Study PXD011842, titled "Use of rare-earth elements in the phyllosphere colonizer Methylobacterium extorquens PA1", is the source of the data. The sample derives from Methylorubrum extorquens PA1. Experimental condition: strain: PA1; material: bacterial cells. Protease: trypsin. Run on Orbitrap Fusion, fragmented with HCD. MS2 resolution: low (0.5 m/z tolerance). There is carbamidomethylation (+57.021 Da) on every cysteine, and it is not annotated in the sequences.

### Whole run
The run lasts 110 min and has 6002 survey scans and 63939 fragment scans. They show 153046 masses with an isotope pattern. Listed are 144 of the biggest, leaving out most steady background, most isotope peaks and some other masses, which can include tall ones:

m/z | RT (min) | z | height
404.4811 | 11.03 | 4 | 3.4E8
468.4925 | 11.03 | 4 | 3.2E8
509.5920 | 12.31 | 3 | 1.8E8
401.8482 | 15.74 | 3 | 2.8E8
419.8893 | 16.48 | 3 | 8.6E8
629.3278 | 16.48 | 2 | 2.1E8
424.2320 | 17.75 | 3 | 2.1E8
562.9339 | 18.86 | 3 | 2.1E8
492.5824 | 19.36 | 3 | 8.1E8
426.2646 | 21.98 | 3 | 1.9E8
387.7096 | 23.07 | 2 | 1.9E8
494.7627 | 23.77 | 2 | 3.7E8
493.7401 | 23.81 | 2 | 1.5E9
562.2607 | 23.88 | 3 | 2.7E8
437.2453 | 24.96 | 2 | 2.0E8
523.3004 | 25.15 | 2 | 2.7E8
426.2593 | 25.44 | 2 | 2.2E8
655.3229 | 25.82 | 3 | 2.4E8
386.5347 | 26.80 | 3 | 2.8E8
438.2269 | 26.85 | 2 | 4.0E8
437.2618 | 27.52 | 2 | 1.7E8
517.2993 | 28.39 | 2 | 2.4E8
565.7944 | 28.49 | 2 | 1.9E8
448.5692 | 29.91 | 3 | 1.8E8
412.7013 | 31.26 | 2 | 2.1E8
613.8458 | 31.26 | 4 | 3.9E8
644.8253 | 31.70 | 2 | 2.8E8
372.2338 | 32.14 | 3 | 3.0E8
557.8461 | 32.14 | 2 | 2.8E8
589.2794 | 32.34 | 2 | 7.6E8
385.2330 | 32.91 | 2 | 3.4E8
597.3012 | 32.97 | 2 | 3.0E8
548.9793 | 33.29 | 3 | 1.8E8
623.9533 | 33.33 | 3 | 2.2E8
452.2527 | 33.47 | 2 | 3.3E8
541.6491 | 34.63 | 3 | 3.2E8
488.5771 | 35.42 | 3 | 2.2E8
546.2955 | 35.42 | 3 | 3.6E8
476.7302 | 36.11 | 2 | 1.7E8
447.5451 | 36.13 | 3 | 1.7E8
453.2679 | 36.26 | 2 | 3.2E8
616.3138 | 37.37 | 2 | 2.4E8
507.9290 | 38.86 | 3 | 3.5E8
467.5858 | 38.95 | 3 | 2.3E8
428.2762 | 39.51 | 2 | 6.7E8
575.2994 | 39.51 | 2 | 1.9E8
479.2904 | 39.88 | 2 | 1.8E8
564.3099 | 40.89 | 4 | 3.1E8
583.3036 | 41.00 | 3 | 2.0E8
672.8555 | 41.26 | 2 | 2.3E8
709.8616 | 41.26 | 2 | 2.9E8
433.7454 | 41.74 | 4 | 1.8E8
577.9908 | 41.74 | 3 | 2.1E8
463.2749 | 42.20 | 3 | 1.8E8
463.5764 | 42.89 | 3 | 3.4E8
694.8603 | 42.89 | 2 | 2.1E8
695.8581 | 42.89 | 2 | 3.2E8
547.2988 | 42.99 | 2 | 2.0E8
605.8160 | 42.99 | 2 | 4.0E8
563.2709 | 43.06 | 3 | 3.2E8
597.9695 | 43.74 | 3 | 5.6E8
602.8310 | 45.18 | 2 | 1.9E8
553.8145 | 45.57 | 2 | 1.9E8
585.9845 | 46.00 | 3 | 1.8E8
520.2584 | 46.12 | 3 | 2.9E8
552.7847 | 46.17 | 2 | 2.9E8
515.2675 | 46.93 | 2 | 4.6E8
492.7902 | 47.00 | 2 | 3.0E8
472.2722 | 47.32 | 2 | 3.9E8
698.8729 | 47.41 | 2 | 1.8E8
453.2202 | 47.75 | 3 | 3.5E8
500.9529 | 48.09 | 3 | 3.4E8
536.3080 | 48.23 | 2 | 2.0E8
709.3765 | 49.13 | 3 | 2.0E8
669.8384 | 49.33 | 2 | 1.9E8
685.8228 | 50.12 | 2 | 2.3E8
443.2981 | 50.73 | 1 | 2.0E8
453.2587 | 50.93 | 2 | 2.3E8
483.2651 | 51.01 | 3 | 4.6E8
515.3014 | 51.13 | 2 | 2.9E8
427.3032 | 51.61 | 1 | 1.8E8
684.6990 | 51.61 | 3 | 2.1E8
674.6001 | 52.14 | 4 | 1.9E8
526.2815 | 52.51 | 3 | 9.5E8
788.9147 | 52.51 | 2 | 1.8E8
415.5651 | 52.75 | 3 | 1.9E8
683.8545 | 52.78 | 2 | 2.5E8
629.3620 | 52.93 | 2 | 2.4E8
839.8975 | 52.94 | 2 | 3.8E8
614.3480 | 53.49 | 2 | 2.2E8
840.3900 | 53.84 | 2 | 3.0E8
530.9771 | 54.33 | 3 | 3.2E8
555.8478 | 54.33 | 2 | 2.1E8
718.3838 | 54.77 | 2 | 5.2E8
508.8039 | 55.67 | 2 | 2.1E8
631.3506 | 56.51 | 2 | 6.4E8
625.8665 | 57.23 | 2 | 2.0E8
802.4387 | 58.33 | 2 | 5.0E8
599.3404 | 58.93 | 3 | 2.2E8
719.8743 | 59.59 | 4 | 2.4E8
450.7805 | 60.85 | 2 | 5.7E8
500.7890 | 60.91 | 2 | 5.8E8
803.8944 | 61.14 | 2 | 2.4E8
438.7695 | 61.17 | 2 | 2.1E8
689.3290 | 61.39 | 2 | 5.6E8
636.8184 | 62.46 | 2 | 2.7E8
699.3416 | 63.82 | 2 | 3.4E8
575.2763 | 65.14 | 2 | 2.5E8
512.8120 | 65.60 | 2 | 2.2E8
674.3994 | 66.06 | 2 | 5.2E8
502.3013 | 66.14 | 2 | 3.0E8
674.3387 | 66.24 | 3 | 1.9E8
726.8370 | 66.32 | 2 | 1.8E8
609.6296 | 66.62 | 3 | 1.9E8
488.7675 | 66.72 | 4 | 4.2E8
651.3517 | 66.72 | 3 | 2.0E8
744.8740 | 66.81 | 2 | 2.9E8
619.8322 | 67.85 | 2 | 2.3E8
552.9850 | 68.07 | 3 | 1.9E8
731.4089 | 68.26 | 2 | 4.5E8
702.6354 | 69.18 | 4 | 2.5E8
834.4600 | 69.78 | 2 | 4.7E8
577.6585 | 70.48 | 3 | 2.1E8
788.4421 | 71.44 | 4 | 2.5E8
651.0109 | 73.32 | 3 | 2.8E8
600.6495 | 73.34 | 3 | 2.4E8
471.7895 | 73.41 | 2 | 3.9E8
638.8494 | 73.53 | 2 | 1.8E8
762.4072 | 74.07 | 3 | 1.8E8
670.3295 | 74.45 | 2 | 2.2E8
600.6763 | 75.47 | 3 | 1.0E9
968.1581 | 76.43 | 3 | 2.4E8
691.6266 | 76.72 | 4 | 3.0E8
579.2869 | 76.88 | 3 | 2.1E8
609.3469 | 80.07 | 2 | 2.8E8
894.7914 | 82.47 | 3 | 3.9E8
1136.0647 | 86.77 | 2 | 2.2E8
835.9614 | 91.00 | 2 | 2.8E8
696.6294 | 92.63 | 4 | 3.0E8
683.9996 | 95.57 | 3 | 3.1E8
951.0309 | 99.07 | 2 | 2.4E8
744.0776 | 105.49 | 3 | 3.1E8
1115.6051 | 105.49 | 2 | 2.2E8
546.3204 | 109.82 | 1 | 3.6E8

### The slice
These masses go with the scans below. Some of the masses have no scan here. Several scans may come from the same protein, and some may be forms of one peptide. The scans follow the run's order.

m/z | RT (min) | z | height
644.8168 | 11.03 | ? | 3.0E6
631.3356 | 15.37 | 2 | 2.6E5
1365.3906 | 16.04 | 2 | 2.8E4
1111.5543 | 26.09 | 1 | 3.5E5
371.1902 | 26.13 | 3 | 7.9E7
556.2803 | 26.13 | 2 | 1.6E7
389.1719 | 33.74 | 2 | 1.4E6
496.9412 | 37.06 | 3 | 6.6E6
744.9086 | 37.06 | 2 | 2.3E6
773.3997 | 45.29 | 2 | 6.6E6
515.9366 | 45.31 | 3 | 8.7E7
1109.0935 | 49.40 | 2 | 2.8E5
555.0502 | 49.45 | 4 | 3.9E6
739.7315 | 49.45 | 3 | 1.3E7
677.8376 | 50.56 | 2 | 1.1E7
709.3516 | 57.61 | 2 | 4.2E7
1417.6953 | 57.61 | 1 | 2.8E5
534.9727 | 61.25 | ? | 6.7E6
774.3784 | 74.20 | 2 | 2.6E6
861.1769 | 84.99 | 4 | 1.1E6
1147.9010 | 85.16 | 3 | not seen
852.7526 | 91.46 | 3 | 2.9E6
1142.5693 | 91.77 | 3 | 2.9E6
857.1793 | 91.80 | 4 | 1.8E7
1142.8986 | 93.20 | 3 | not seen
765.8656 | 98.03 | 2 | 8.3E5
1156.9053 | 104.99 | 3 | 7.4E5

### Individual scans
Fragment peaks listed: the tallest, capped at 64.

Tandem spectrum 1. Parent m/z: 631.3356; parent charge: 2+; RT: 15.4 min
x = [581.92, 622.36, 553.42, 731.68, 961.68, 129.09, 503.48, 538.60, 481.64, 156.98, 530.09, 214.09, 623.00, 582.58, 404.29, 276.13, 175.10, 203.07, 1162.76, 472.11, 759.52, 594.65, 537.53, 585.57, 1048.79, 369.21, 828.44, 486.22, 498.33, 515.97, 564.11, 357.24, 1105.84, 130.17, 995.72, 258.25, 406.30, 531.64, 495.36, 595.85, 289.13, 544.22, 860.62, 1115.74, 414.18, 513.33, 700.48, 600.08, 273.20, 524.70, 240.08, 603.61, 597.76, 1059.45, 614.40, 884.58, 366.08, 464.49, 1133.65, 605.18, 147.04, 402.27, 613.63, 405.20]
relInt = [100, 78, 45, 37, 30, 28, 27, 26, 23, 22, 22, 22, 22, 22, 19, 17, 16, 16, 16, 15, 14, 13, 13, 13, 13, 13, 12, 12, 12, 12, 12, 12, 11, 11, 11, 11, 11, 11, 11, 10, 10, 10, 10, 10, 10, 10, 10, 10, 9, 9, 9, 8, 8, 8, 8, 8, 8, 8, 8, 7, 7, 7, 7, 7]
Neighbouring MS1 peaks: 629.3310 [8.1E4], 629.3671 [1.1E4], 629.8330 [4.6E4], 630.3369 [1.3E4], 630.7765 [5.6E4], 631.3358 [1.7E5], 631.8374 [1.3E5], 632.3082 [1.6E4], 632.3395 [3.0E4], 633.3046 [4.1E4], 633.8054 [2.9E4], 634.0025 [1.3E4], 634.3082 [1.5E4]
Plausible peptides: {"EGSQIPFARTR": "40%"}
Source protein: Alpha/beta hydrolase domain-containing protein (BK022_10605, A0A1S1P5Z6, Methylorubrum extorquens), if the peptide is right
Labelled peaks:
  622.36 precursor-H2O^2+
  503.48 y4
  538.60 y9^2+
  276.13 y2
  175.10 y1
  759.52 b7
  498.33 b5-NH3
  258.25 y2-H2O
  860.62 y7
  1115.74 y10-NH3
  402.27 b4

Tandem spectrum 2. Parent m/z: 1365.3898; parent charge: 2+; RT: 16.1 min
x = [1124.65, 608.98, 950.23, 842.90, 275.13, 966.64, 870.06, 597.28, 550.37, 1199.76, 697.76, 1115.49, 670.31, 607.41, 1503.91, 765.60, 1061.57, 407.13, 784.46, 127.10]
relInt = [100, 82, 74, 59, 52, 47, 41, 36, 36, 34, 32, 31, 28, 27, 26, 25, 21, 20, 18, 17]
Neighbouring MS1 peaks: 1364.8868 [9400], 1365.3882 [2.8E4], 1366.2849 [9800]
Plausible peptides: no peptide assigned

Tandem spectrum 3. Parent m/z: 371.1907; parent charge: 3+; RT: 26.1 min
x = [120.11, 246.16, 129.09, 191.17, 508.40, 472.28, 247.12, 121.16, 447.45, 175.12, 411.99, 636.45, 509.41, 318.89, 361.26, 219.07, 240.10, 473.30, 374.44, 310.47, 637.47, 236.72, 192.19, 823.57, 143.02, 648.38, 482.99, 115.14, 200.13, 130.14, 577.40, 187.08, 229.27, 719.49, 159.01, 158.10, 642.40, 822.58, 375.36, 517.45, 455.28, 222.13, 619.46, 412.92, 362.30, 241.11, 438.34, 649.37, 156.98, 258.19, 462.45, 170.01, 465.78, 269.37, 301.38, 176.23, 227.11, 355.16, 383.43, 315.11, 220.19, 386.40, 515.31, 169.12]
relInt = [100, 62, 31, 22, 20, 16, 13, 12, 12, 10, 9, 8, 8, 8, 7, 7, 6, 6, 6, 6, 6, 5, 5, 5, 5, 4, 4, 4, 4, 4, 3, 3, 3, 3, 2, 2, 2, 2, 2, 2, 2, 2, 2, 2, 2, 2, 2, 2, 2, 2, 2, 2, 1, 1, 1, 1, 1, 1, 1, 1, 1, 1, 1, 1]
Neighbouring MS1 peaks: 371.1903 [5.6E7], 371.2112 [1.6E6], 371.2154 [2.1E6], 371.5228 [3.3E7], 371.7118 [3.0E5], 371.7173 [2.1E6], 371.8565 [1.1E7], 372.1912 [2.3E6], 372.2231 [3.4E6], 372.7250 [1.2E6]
Plausible peptides: {"FAAGEKFDAR": "99%"}
Source protein: 30S ribosomal protein S1 (rpsA, A0A1S1P200, Methylorubrum extorquens)
Labelled peaks:
  120.11 Imm-F
  246.16 y2
  191.17 a2
  508.40 y4
  447.45 y8^2+
  175.12 y1
  411.99 y7^2+
  636.45 y5
  509.41 y4 M+1
  318.89 y5^2+
  361.26 y3
  219.07 b2
  482.99 y9^2+
  158.10 y1-NH3
  822.58 y7
  362.30 y3 M+1

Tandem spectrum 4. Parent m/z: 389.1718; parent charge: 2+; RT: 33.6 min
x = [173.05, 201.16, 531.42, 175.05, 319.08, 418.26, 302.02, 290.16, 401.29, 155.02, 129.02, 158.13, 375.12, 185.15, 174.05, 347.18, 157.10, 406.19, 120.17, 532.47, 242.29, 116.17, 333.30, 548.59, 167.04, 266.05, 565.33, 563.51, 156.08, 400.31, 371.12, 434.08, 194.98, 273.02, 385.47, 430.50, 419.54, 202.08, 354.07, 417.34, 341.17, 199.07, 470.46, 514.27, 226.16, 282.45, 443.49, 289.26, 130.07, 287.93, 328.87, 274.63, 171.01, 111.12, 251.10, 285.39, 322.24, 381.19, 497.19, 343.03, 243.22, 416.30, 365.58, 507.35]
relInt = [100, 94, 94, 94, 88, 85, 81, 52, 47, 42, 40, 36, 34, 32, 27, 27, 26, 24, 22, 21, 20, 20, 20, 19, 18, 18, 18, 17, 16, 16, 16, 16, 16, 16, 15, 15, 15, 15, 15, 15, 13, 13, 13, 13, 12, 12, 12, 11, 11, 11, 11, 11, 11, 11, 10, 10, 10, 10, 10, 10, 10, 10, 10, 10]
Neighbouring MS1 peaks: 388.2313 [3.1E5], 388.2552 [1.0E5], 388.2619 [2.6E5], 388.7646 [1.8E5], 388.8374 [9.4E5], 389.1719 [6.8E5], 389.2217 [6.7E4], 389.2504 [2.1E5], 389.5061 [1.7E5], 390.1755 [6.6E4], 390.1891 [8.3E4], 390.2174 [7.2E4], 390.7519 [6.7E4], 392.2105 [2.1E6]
Plausible peptides: unidentified

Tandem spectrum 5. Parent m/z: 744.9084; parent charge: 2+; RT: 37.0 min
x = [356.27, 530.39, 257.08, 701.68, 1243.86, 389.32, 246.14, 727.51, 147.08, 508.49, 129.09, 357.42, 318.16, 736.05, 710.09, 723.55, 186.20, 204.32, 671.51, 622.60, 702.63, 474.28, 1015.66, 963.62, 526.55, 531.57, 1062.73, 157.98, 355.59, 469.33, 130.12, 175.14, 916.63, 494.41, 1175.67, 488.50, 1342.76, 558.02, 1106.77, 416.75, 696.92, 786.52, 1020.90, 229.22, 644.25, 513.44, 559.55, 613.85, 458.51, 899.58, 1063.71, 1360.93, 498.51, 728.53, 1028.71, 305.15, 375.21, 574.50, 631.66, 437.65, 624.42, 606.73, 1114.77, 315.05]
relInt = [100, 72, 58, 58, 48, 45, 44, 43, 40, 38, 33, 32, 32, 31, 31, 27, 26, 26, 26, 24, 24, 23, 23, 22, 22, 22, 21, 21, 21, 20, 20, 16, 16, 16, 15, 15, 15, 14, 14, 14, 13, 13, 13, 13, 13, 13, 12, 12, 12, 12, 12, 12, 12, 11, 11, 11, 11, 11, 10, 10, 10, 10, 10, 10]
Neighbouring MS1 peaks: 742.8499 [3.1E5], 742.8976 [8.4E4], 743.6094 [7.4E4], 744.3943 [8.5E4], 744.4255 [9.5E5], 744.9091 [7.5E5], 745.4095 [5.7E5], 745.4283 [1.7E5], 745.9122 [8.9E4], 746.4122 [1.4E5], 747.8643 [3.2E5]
Plausible peptides: {"KGQIVTCEVVEVK": "99%"}
Source protein: 30S ribosomal protein S1 (rpsA, A0A1S1P200, Methylorubrum extorquens)
Labelled peaks:
  1243.86 b11
  246.14 y2
  147.08 y1
  508.49 b5-H2O or b9^2+
  129.09 y1-H2O
  736.05 precursor-H2O^2+
  186.20 b2
  622.60 b11^2+
  474.28 y4
  1015.66 b9
  963.62 y8
  526.55 b5
  1062.73 y9
  916.63 b8
  1175.67 y10
  1342.76 b12
  229.22 y2-NH3
  899.58 b8-NH3
  1063.71 y9 M+1
  1360.93 y12
  498.51 a5
  375.21 y3
  1114.77 b10

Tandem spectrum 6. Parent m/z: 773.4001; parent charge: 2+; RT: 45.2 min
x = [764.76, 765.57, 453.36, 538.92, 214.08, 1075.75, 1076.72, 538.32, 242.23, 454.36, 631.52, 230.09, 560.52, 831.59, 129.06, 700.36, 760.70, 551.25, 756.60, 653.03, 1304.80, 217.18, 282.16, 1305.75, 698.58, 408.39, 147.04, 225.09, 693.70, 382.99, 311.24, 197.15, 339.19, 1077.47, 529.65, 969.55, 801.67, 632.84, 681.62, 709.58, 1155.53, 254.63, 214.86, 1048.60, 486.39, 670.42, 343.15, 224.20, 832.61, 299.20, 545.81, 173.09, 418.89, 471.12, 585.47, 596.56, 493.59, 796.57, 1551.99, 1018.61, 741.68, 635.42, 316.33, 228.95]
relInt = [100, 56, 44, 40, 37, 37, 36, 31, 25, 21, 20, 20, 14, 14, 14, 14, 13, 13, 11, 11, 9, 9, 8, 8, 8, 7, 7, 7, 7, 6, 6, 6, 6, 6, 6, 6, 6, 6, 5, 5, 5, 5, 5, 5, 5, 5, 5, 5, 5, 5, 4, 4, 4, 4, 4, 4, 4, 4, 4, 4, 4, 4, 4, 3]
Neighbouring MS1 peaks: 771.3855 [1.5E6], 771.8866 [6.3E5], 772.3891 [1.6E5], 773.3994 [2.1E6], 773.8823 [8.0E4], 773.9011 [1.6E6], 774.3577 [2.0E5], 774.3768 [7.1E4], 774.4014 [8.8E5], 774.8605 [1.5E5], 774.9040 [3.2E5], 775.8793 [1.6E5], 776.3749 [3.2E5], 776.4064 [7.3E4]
Plausible peptides: {"QLGGDPFAEAGEVKK": "99%"}
Source protein: 30S ribosomal protein S1 (rpsA, A0A1S1P200, Methylorubrum extorquens)
Labelled peaks:
  764.76 precursor-H2O^2+
  453.36 b5-H2O
  1075.75 y10
  538.32 y10^2+
  242.23 b2
  631.52 y6
  560.52 y5
  831.59 y8
  700.36 b14^2+ or y14-H2O^2+
  760.70 y7
  551.25 b6-NH3
  653.03 y13^2+
  1304.80 y13
  282.16 b3-NH3
  1305.75 y13 M+1
  698.58 b7-NH3
  339.19 b4-NH3
  969.55 b10-NH3
  709.58 y14^2+
  1155.53 b12-NH3
  486.39 y4-NH3
  224.20 b2-H2O
  832.61 y8 M+1
  299.20 b3

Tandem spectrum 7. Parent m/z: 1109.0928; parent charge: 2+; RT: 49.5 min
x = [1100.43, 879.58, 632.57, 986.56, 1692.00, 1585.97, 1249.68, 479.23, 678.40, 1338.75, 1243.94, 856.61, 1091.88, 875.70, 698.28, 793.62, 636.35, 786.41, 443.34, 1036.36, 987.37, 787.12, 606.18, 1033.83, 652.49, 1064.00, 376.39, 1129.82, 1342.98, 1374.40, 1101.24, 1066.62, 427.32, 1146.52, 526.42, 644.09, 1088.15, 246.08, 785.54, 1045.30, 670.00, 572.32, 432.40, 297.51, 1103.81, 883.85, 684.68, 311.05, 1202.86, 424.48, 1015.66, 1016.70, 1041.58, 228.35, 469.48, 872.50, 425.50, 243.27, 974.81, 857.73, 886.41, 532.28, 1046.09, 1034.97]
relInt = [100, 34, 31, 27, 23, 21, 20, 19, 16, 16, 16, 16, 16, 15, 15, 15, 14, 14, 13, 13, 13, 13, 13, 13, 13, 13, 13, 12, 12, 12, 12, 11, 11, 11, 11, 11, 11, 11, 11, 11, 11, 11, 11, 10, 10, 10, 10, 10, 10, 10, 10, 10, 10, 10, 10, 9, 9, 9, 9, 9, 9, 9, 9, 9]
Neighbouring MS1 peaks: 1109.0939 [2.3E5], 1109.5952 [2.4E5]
Against scan 5, the neutral mass is about 728.37 Da heavier. Recurring here: that scan's b5, b9, b11, b12 and y2. Moved by the same mass: scan 5's y1 to 875.70 (y8 here), y3 to 1103.81 (y10 here), y4 to 1202.86 (y11 here), y8 to 1692.00 (y15 here).
Plausible peptides: {"KGQIVTCEVVEVKDSGLEVK": "99%"}
Source protein: 30S ribosomal protein S1 (rpsA, A0A1S1P200, Methylorubrum extorquens)
Labelled peaks:
  1100.43 precursor-H2O^2+
  632.57 y6
  1692.00 y15
  1585.97 b14
  1243.94 b11
  875.70 y8
  1036.36 b19^2+ or y19-H2O^2+
  1342.98 b12
  427.32 b4
  526.42 b5
  246.08 y2
  1045.30 y19^2+
  1103.81 y10
  1202.86 y11
  1015.66 b9
  228.35 y2-H2O
  974.81 y9

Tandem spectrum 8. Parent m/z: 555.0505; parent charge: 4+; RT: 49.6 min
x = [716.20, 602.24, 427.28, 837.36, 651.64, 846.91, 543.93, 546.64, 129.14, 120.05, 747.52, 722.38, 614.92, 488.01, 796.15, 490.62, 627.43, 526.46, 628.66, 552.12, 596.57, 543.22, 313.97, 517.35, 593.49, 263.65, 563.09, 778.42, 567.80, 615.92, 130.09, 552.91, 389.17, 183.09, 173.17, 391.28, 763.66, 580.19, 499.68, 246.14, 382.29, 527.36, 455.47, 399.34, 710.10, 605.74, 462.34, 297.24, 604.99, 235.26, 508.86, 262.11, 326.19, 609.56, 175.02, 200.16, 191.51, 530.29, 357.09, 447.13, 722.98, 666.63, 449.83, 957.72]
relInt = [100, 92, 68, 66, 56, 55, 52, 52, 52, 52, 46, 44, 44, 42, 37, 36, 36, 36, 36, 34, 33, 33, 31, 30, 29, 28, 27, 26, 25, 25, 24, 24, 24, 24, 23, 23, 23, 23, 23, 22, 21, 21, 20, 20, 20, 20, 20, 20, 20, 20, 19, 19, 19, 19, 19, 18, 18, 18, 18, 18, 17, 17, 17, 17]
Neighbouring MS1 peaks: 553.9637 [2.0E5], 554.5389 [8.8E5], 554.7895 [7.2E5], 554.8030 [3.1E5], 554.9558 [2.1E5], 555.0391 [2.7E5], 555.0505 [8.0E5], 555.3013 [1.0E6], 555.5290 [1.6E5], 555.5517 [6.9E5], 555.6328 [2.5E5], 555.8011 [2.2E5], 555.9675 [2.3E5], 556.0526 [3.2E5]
Same neutral mass as scan 7, at another charge and at about the same time. Shared peaks include that scan's b4, b5 and y2.
Plausible peptides: {"KGQIVTCEVVEVKDSGLEVK": "99%"}
Source protein: 30S ribosomal protein S1 (rpsA, A0A1S1P200, Methylorubrum extorquens)
Labelled peaks:
  716.20 y13^2+
  602.24 y11^2+
  427.28 b4
  837.36 b15^2+
  651.64 y12^2+
  846.91 y15^2+
  129.14 y1-H2O
  747.52 y7
  488.01 y9^2+ or y4
  796.15 y14^2+
  627.43 b6
  526.46 b5
  552.12 y10^2+
  263.65 b5^2+
  246.14 y2
  399.34 a4
  297.24 b3-NH3

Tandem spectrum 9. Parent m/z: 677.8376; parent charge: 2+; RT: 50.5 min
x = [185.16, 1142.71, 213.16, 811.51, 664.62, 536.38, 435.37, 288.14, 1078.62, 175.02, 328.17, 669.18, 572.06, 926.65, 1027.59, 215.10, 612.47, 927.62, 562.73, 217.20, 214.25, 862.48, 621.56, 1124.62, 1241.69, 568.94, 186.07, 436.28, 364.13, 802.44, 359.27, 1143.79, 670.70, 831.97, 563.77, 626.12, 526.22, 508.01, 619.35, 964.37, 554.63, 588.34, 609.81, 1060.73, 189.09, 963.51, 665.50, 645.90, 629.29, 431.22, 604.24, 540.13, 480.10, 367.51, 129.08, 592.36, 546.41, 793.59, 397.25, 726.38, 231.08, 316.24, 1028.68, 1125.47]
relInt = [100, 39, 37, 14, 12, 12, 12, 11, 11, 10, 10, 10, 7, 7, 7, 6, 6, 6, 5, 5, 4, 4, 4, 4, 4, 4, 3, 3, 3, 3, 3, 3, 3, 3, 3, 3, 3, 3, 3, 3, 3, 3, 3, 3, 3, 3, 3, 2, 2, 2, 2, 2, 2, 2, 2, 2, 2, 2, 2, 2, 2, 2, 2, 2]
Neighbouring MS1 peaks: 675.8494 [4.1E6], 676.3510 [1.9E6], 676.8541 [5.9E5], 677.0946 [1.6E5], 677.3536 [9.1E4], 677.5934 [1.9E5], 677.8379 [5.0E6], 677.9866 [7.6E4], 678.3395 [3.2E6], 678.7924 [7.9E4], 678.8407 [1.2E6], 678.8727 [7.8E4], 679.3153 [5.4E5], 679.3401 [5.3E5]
Plausible peptides: {"LVDTDM(ox)QTFIR": "99%"}
Source protein: 30S ribosomal protein S1 (rpsA, A0A1S1P200, Methylorubrum extorquens)
Labelled peaks:
  185.16 a2
  1142.71 y9
  213.16 b2
  811.51 y6
  664.62 y5
  536.38 y4
  435.37 y3
  288.14 y2
  175.02 y1
  328.17 b3
  669.18 precursor-H2O^2+
  926.65 y7
  1027.59 y8
  621.56 y10^2+
  1124.62 y9-H2O
  1241.69 y10
  436.28 y3 M+1
  802.44 b7-NH3
  1143.79 y9 M+1
  526.22 b5-H2O
  665.50 y5 M+1
  793.59 y6-H2O
  1028.68 y8 M+1
  1125.47 y9-H2O M+1

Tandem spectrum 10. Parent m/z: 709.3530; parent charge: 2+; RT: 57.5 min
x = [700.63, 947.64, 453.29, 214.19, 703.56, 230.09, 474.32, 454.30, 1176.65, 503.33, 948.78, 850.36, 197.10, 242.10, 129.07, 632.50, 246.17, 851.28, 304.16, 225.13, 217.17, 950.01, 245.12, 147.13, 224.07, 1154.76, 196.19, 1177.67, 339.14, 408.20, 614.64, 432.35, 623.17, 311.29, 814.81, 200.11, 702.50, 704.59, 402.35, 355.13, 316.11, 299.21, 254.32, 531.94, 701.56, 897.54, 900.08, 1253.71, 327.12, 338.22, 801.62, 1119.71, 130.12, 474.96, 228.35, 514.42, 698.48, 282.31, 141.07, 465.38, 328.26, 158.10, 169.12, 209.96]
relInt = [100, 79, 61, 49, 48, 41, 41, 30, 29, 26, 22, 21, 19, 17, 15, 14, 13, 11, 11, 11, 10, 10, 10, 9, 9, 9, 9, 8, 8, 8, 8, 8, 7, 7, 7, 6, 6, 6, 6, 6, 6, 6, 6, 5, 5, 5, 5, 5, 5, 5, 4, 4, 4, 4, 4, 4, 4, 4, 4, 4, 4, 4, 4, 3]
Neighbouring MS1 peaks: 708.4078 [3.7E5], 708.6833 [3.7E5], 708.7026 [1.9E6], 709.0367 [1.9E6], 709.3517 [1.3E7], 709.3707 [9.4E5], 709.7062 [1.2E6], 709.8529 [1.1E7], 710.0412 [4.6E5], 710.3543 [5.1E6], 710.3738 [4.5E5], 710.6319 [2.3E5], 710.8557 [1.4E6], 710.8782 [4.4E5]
Against scan 6, the neutral mass is about 128.09 Da lighter. Recurring here: scan 6's b2 and b3. Shifted by that mass: that scan's y5 to 432.35 (y4 here), y6 to 503.33 (y5 here), y7 to 632.50 (y6 here), y8 to 703.56 (y7 here), y10 to 947.64 (y9 here).
Plausible peptides: {"QLGGDPFAEAGEVK": "99%"}
Source protein: 30S ribosomal protein S1 (rpsA, A0A1S1P200, Methylorubrum extorquens)
Labelled peaks:
  700.63 precursor-H2O^2+
  947.64 y9
  453.29 b5-H2O
  214.19 a2
  703.56 y7
  474.32 y9^2+
  1176.65 y12
  503.33 y5
  948.78 y9 M+1
  850.36 y8
  242.10 b2
  129.07 y1-H2O
  632.50 y6
  246.17 y2
  851.28 y8 M+1
  225.13 b2-NH3
  147.13 y1
  224.07 b2-H2O
  1177.67 y12 M+1
  339.14 b4-NH3
  432.35 y4
  704.59 y7 M+1
  299.21 b3
  531.94 y10^2+
  897.54 b9-H2O
  1253.71 b13-H2O
  338.22 b4-H2O
  1119.71 y11
  228.35 y2-H2O
  698.48 b7-NH3
  282.31 b3-NH3

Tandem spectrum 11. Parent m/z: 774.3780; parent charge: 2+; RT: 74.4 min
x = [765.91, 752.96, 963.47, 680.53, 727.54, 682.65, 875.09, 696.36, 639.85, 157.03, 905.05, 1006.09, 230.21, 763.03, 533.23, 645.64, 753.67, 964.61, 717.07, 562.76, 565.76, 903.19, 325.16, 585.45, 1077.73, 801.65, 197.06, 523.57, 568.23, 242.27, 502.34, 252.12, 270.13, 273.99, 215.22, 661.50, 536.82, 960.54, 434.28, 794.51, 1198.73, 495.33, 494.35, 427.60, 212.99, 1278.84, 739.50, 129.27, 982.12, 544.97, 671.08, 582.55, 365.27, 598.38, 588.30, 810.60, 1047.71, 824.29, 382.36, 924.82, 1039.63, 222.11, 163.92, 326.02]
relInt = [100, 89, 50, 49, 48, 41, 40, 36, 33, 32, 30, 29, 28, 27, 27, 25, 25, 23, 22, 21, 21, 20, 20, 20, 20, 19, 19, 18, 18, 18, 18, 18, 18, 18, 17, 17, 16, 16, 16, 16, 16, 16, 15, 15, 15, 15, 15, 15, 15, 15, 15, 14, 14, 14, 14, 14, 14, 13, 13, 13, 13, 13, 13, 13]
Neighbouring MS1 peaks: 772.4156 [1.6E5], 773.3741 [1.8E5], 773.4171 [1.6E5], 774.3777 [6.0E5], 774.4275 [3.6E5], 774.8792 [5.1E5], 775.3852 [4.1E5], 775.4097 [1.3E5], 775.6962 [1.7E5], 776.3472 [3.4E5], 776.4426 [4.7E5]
Plausible peptides: {"QTLQNPWDAFAEK": "99%"}
Source protein: 30S ribosomal protein S1 (rpsA, A0A1S1P200, Methylorubrum extorquens)
Labelled peaks:
  963.47 y8
  680.53 y6
  682.65 b6
  230.21 b2
  964.61 y8 M+1
  585.45 b5
  1077.73 y9
  494.35 y4
  129.27 y1-H2O

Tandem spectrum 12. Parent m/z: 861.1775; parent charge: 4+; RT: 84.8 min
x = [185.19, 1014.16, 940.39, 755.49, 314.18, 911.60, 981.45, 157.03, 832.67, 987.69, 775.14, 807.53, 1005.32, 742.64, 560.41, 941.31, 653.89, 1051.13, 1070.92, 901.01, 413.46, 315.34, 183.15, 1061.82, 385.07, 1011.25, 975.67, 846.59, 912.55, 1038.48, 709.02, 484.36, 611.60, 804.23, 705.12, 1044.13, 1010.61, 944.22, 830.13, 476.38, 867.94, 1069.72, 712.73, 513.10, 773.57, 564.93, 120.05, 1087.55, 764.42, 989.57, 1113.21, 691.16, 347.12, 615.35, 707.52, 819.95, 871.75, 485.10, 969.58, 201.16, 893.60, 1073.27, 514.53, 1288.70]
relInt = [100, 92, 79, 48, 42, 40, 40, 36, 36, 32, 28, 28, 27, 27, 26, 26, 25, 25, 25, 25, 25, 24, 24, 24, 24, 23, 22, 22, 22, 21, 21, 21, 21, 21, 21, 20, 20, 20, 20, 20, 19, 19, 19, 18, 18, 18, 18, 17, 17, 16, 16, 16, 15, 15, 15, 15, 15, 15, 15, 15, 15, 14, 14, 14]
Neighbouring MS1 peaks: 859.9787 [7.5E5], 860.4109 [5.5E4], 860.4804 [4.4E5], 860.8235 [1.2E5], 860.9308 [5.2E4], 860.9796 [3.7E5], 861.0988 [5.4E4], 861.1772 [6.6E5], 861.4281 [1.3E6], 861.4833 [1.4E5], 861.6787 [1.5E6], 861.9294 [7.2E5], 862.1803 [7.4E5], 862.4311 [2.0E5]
Plausible peptides: {"ALEVAEEKEAM(ox)AQFGSADSGASLGDILGAAFNKK": "90%"}
Source protein: 30S ribosomal protein S1 (rpsA, A0A1S1P200, Methylorubrum extorquens)
Labelled peaks:
  185.19 b2
  940.39 y20^2+
  314.18 b3
  911.60 y19^2+
  832.67 y17^2+
  775.14 y16^2+
  742.64 b7
  413.46 b4
  709.02 b13^2+
  484.36 b5
  944.22 y28^3+
  120.05 Imm-F
  1113.21 y23^2+
  1288.70 b12

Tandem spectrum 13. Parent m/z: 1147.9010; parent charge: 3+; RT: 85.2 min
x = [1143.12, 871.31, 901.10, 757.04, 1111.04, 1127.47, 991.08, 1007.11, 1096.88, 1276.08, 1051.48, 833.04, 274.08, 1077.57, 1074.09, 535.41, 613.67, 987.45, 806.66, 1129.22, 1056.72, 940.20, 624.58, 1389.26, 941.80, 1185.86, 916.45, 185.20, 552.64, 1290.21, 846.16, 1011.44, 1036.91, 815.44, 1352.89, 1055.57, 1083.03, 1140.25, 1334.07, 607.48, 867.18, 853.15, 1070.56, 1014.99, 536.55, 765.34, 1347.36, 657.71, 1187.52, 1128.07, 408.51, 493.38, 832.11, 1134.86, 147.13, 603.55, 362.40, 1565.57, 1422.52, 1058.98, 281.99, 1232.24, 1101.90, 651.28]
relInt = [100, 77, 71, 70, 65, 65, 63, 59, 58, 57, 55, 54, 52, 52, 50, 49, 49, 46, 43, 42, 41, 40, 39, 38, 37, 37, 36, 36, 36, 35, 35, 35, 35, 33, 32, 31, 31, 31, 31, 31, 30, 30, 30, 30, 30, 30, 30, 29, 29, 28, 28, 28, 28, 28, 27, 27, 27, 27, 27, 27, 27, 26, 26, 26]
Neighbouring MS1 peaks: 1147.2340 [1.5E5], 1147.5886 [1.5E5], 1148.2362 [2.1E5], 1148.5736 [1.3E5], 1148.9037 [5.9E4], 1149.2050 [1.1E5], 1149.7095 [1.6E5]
Plausible peptides: {"ALEVAEEKEAM(ox)AQFGSADSGASLGDILGAAFNKK": "90%"}
Source protein: 30S ribosomal protein S1 (rpsA, A0A1S1P200, Methylorubrum extorquens)
Labelled peaks:
  901.10 y27^3+
  991.08 b19^2+
  1077.57 y22^2+
  940.20 y20^2+
  185.20 b2
  815.44 y25^3+
  607.48 y5
  1070.56 b10
  147.13 y1
  1232.24 b25-H2O^2+

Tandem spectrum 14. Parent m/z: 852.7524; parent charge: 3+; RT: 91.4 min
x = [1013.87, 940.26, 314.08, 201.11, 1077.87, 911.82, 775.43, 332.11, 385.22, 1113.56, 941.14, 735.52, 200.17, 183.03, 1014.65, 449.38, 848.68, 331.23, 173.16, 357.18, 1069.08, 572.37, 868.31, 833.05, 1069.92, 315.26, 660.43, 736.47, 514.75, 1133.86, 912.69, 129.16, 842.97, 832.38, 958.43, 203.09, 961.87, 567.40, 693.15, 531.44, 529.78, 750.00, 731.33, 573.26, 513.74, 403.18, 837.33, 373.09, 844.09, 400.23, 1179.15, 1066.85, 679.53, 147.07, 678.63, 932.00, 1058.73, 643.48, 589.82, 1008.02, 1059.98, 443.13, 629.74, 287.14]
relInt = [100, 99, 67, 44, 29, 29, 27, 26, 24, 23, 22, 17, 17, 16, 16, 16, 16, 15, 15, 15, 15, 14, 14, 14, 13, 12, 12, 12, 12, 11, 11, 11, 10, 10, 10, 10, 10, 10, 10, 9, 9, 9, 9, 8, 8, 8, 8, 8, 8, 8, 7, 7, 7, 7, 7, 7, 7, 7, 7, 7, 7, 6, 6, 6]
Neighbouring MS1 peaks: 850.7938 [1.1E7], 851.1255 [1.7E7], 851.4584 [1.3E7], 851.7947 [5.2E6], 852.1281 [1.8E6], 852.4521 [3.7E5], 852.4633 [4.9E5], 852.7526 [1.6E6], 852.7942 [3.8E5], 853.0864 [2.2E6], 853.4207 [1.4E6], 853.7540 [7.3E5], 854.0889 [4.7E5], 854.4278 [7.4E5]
Relative to scan 12, this peptide measures about 885.45 Da lighter. The peaks in common include scan 12's y17^2+ and y23^2+. Moved by the same mass: scan 12's b12 to 403.18 (b4 here).
Plausible peptides: {"EAMAQFGSADSGASLGDILGAAFNKK": "99%"}
Source protein: 30S ribosomal protein S1 (rpsA, A0A1S1P200, Methylorubrum extorquens)
Labelled peaks:
  1013.87 y21^2+
  940.26 y20^2+ or b20^2+
  314.08 b3-H2O
  201.11 b2
  1077.87 y22^2+
  911.82 y19^2+ or b19^2+
  332.11 b3
  385.22 b4-H2O
  1113.56 y23^2+
  735.52 y7
  848.68 y8
  173.16 a2
  868.31 y18^2+
  660.43 y6-H2O or b6-H2O
  1133.86 y11
  129.16 y1-H2O
  832.38 y17^2+
  961.87 y9
  567.40 y11^2+
  531.44 b5
  403.18 b4
  147.07 y1
  1058.73 y10-H2O

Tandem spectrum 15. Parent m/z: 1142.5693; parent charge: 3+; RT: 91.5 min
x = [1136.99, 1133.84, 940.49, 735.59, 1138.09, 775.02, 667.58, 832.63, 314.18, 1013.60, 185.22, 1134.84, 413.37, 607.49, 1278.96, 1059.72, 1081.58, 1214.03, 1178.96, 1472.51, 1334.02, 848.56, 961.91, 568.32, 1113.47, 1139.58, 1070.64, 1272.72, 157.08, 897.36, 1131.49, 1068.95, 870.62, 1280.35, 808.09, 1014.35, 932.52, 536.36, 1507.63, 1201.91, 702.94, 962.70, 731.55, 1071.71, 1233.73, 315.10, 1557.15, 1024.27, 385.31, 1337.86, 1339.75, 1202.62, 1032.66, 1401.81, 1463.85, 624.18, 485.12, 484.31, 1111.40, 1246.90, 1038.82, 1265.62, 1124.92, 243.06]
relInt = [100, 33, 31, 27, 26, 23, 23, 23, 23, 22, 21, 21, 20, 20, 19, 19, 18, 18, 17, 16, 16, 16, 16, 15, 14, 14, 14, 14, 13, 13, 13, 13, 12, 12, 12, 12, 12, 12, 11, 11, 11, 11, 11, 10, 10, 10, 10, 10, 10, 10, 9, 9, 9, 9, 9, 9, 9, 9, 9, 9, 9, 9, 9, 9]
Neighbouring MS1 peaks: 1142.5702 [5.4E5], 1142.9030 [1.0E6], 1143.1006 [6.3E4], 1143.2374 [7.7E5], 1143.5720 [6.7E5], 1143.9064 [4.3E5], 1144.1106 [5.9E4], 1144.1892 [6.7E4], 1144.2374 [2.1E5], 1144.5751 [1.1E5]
Relative to scan 12, this peptide measures about 15.99 Da lighter. Shared peaks include scan 12's b2, b3, b4, b5, y17^2+ and y23^2+. Moved by the same mass: that scan's b12 to 1272.72.
Plausible peptides: {"ALEVAEEKEAMAQFGSADSGASLGDILGAAFNKK": "99%"}
Source protein: 30S ribosomal protein S1 (rpsA, A0A1S1P200, Methylorubrum extorquens)
Labelled peaks:
  1136.99 precursor-H2O^3+
  1133.84 y11
  735.59 y7
  667.58 y13^2+
  832.63 y17^2+
  314.18 b3
  1013.60 y21^2+
  185.22 b2
  1134.84 y11 M+1
  413.37 b4
  607.49 y5
  1278.96 y26^2+
  1059.72 y10-NH3
  1081.58 y32^3+ or b22-H2O^2+
  1178.96 y24^2+
  1334.02 y13 or y27-H2O^2+
  848.56 y8
  961.91 y9
  1113.47 y23^2+
  1070.64 b10
  1272.72 b12
  870.62 b8
  536.36 y4
  1507.63 y30^2+
  731.55 y15^2+
  1071.71 b10 M+1
  1557.15 y31^2+
  624.18 y12^2+
  484.31 b5
  1246.90 y12

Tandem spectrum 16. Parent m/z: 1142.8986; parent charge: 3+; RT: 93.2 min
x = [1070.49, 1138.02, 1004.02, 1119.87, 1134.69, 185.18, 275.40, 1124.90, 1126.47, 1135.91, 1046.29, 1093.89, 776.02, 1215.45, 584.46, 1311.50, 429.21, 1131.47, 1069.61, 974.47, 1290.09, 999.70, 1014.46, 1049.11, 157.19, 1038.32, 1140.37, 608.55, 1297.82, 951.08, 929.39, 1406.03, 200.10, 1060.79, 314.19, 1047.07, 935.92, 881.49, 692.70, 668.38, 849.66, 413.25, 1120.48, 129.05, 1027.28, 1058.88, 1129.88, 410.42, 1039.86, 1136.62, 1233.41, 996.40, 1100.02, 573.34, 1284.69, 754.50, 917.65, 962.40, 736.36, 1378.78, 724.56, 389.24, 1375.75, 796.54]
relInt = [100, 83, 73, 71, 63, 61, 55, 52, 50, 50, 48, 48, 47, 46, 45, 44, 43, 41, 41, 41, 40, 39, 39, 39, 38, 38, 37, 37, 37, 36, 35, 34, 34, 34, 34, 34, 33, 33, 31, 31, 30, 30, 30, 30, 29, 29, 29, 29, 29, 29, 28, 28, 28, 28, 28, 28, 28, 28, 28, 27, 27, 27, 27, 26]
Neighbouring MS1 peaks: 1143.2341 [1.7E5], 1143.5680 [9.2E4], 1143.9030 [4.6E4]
Against scan 15, this peptide measures about 0.99 Da heavier. The peaks in common include scan 15's b2, b3, b4, b10 and y9.
Plausible peptides: {"ALEVAEEKEAMAQFGSADSGASLGDILGAAFN(deam)KK": "75%"}
Source protein: 30S ribosomal protein S1 (rpsA, A0A1S1P200, Methylorubrum extorquens), if the peptide is right
Labelled peaks:
  1070.49 b10
  1134.69 y11
  185.18 b2
  275.40 y2
  1290.09 b26^2+
  999.70 b9
  1014.46 y21^2+
  157.19 a2
  608.55 y5
  1406.03 y14
  314.19 b3
  849.66 y8
  413.25 b4
  1233.41 b25^2+
  962.40 y9
  736.36 y7
  724.56 b7-H2O

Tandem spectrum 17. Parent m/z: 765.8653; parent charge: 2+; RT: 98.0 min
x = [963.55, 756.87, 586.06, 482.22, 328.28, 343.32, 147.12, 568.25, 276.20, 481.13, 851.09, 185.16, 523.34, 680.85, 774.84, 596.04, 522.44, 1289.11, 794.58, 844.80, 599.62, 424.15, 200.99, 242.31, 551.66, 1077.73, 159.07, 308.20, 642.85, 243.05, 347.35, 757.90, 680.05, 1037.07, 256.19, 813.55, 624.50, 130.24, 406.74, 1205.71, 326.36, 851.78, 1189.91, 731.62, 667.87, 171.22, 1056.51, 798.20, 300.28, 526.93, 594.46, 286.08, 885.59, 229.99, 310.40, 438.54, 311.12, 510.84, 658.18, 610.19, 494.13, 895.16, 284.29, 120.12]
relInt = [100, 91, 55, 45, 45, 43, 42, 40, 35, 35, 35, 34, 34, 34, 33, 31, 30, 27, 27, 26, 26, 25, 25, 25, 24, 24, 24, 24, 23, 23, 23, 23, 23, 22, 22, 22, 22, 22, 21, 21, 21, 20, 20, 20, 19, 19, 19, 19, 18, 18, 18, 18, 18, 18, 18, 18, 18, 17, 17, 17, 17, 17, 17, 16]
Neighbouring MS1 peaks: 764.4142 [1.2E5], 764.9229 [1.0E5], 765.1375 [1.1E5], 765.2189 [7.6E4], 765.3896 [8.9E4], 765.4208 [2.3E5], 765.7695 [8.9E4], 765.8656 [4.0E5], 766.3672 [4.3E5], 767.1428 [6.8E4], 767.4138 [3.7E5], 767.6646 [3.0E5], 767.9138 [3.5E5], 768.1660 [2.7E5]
Compared with scan 11, the neutral mass is about 17.03 Da lighter. Recurring here: that scan's y4 and y8. Moved by the same mass: scan 11's b5 to 568.25.
Plausible peptides: {"(pyro)-QTLQNPWDAFAEK": "99%"}
Source protein: 30S ribosomal protein S1 (rpsA, A0A1S1P200, Methylorubrum extorquens)
Labelled peaks:
  963.55 y8
  756.87 precursor-H2O^2+
  482.22 y8^2+
  147.12 y1
  568.25 b5
  276.20 y2
  185.16 a2
  159.07 Imm-W
  308.20 b3-H2O
  347.35 y3
  1205.71 y10
  494.13 y4
  120.12 Imm-F

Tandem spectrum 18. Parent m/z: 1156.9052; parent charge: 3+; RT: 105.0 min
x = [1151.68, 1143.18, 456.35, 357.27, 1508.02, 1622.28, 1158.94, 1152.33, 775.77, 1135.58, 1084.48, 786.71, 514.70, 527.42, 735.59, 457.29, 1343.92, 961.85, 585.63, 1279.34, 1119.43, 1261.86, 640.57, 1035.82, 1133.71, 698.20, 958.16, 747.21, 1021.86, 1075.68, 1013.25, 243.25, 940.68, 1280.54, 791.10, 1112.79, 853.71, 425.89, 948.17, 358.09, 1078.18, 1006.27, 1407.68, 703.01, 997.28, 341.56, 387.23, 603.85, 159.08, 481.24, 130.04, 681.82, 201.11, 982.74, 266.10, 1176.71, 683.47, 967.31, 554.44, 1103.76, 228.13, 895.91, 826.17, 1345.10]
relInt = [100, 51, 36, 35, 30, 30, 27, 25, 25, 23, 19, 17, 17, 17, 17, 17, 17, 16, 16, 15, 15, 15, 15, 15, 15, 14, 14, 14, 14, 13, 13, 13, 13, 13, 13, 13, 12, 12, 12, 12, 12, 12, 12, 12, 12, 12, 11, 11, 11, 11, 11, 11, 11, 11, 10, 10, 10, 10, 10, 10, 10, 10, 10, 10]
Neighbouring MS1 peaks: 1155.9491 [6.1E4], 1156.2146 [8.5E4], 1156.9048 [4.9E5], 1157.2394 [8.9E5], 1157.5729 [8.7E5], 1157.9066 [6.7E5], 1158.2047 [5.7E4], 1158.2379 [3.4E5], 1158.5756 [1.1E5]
Plausible peptides: {"(carb)-ALEVAEEKEAMAQFGSADSGASLGDILGAAFNKK": "40%"}
Source protein: 30S ribosomal protein S1 (rpsA, A0A1S1P200, Methylorubrum extorquens), if the peptide is right
Labelled peaks:
  456.35 b4
  357.27 b3
  527.42 b5
  735.59 y7
  1133.71 y11
  358.09 b3 M+1
  1407.68 y28^2+
  703.01 y14^2+
  228.13 b2

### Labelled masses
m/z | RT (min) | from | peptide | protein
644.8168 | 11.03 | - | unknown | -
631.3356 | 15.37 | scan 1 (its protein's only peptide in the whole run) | EGSQIPFARTR (only a guess) | Alpha/beta hydrolase domain-containing protein (A0A1S1P5Z6), if the peptide is right (rests on one peptide)
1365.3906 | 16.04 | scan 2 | unknown | -
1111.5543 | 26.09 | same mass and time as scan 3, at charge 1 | FAAGEKFDAR | rpsA
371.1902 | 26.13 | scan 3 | FAAGEKFDAR | rpsA
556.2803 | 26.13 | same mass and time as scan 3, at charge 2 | FAAGEKFDAR | rpsA
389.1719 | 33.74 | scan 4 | unknown | -
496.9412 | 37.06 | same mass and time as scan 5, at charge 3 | KGQIVTCEVVEVK | rpsA
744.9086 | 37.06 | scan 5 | KGQIVTCEVVEVK | rpsA
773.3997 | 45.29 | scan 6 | QLGGDPFAEAGEVKK | rpsA
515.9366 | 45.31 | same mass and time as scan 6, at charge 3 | QLGGDPFAEAGEVKK | rpsA
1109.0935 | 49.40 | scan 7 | KGQIVTCEVVEVKDSGLEVK | rpsA
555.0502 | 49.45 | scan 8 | KGQIVTCEVVEVKDSGLEVK | rpsA
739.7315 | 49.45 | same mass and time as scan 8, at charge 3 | KGQIVTCEVVEVKDSGLEVK | rpsA
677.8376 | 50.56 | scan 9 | LVDTDM(ox)QTFIR | rpsA
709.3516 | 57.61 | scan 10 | QLGGDPFAEAGEVK | rpsA
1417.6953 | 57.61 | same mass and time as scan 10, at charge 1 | QLGGDPFAEAGEVK | rpsA
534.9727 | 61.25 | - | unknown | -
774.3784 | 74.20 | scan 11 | QTLQNPWDAFAEK | rpsA
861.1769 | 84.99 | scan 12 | ALEVAEEKEAM(ox)AQFGSADSGASLGDILGAAFNKK | rpsA
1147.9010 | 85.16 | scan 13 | ALEVAEEKEAM(ox)AQFGSADSGASLGDILGAAFNKK | rpsA
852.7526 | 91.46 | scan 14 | EAMAQFGSADSGASLGDILGAAFNKK | rpsA
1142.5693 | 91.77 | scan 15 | ALEVAEEKEAMAQFGSADSGASLGDILGAAFNKK | rpsA
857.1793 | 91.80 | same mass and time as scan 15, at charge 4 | ALEVAEEKEAMAQFGSADSGASLGDILGAAFNKK | rpsA
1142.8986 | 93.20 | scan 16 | ALEVAEEKEAMAQFGSADSGASLGDILGAAFN(deam)KK (uncertain) | rpsA, if the peptide is right
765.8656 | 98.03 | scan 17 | (pyro)-QTLQNPWDAFAEK | rpsA
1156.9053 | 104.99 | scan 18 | (carb)-ALEVAEEKEAMAQFGSADSGASLGDILGAAFNKK (only a guess) | rpsA, if the peptide is right

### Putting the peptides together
- Scans 3, 5, 6, 7, 8, 9, 10, 11, 12, 13, 14, 15 and 17: 9 peptides of 30S ribosomal protein S1 (rpsA, A0A1S1P200, Methylorubrum extorquens). These scans cover residues 358-370, 445-489, 505-514 and 531-564 of its 570 residues. Scans 16 and 18 may belong here too.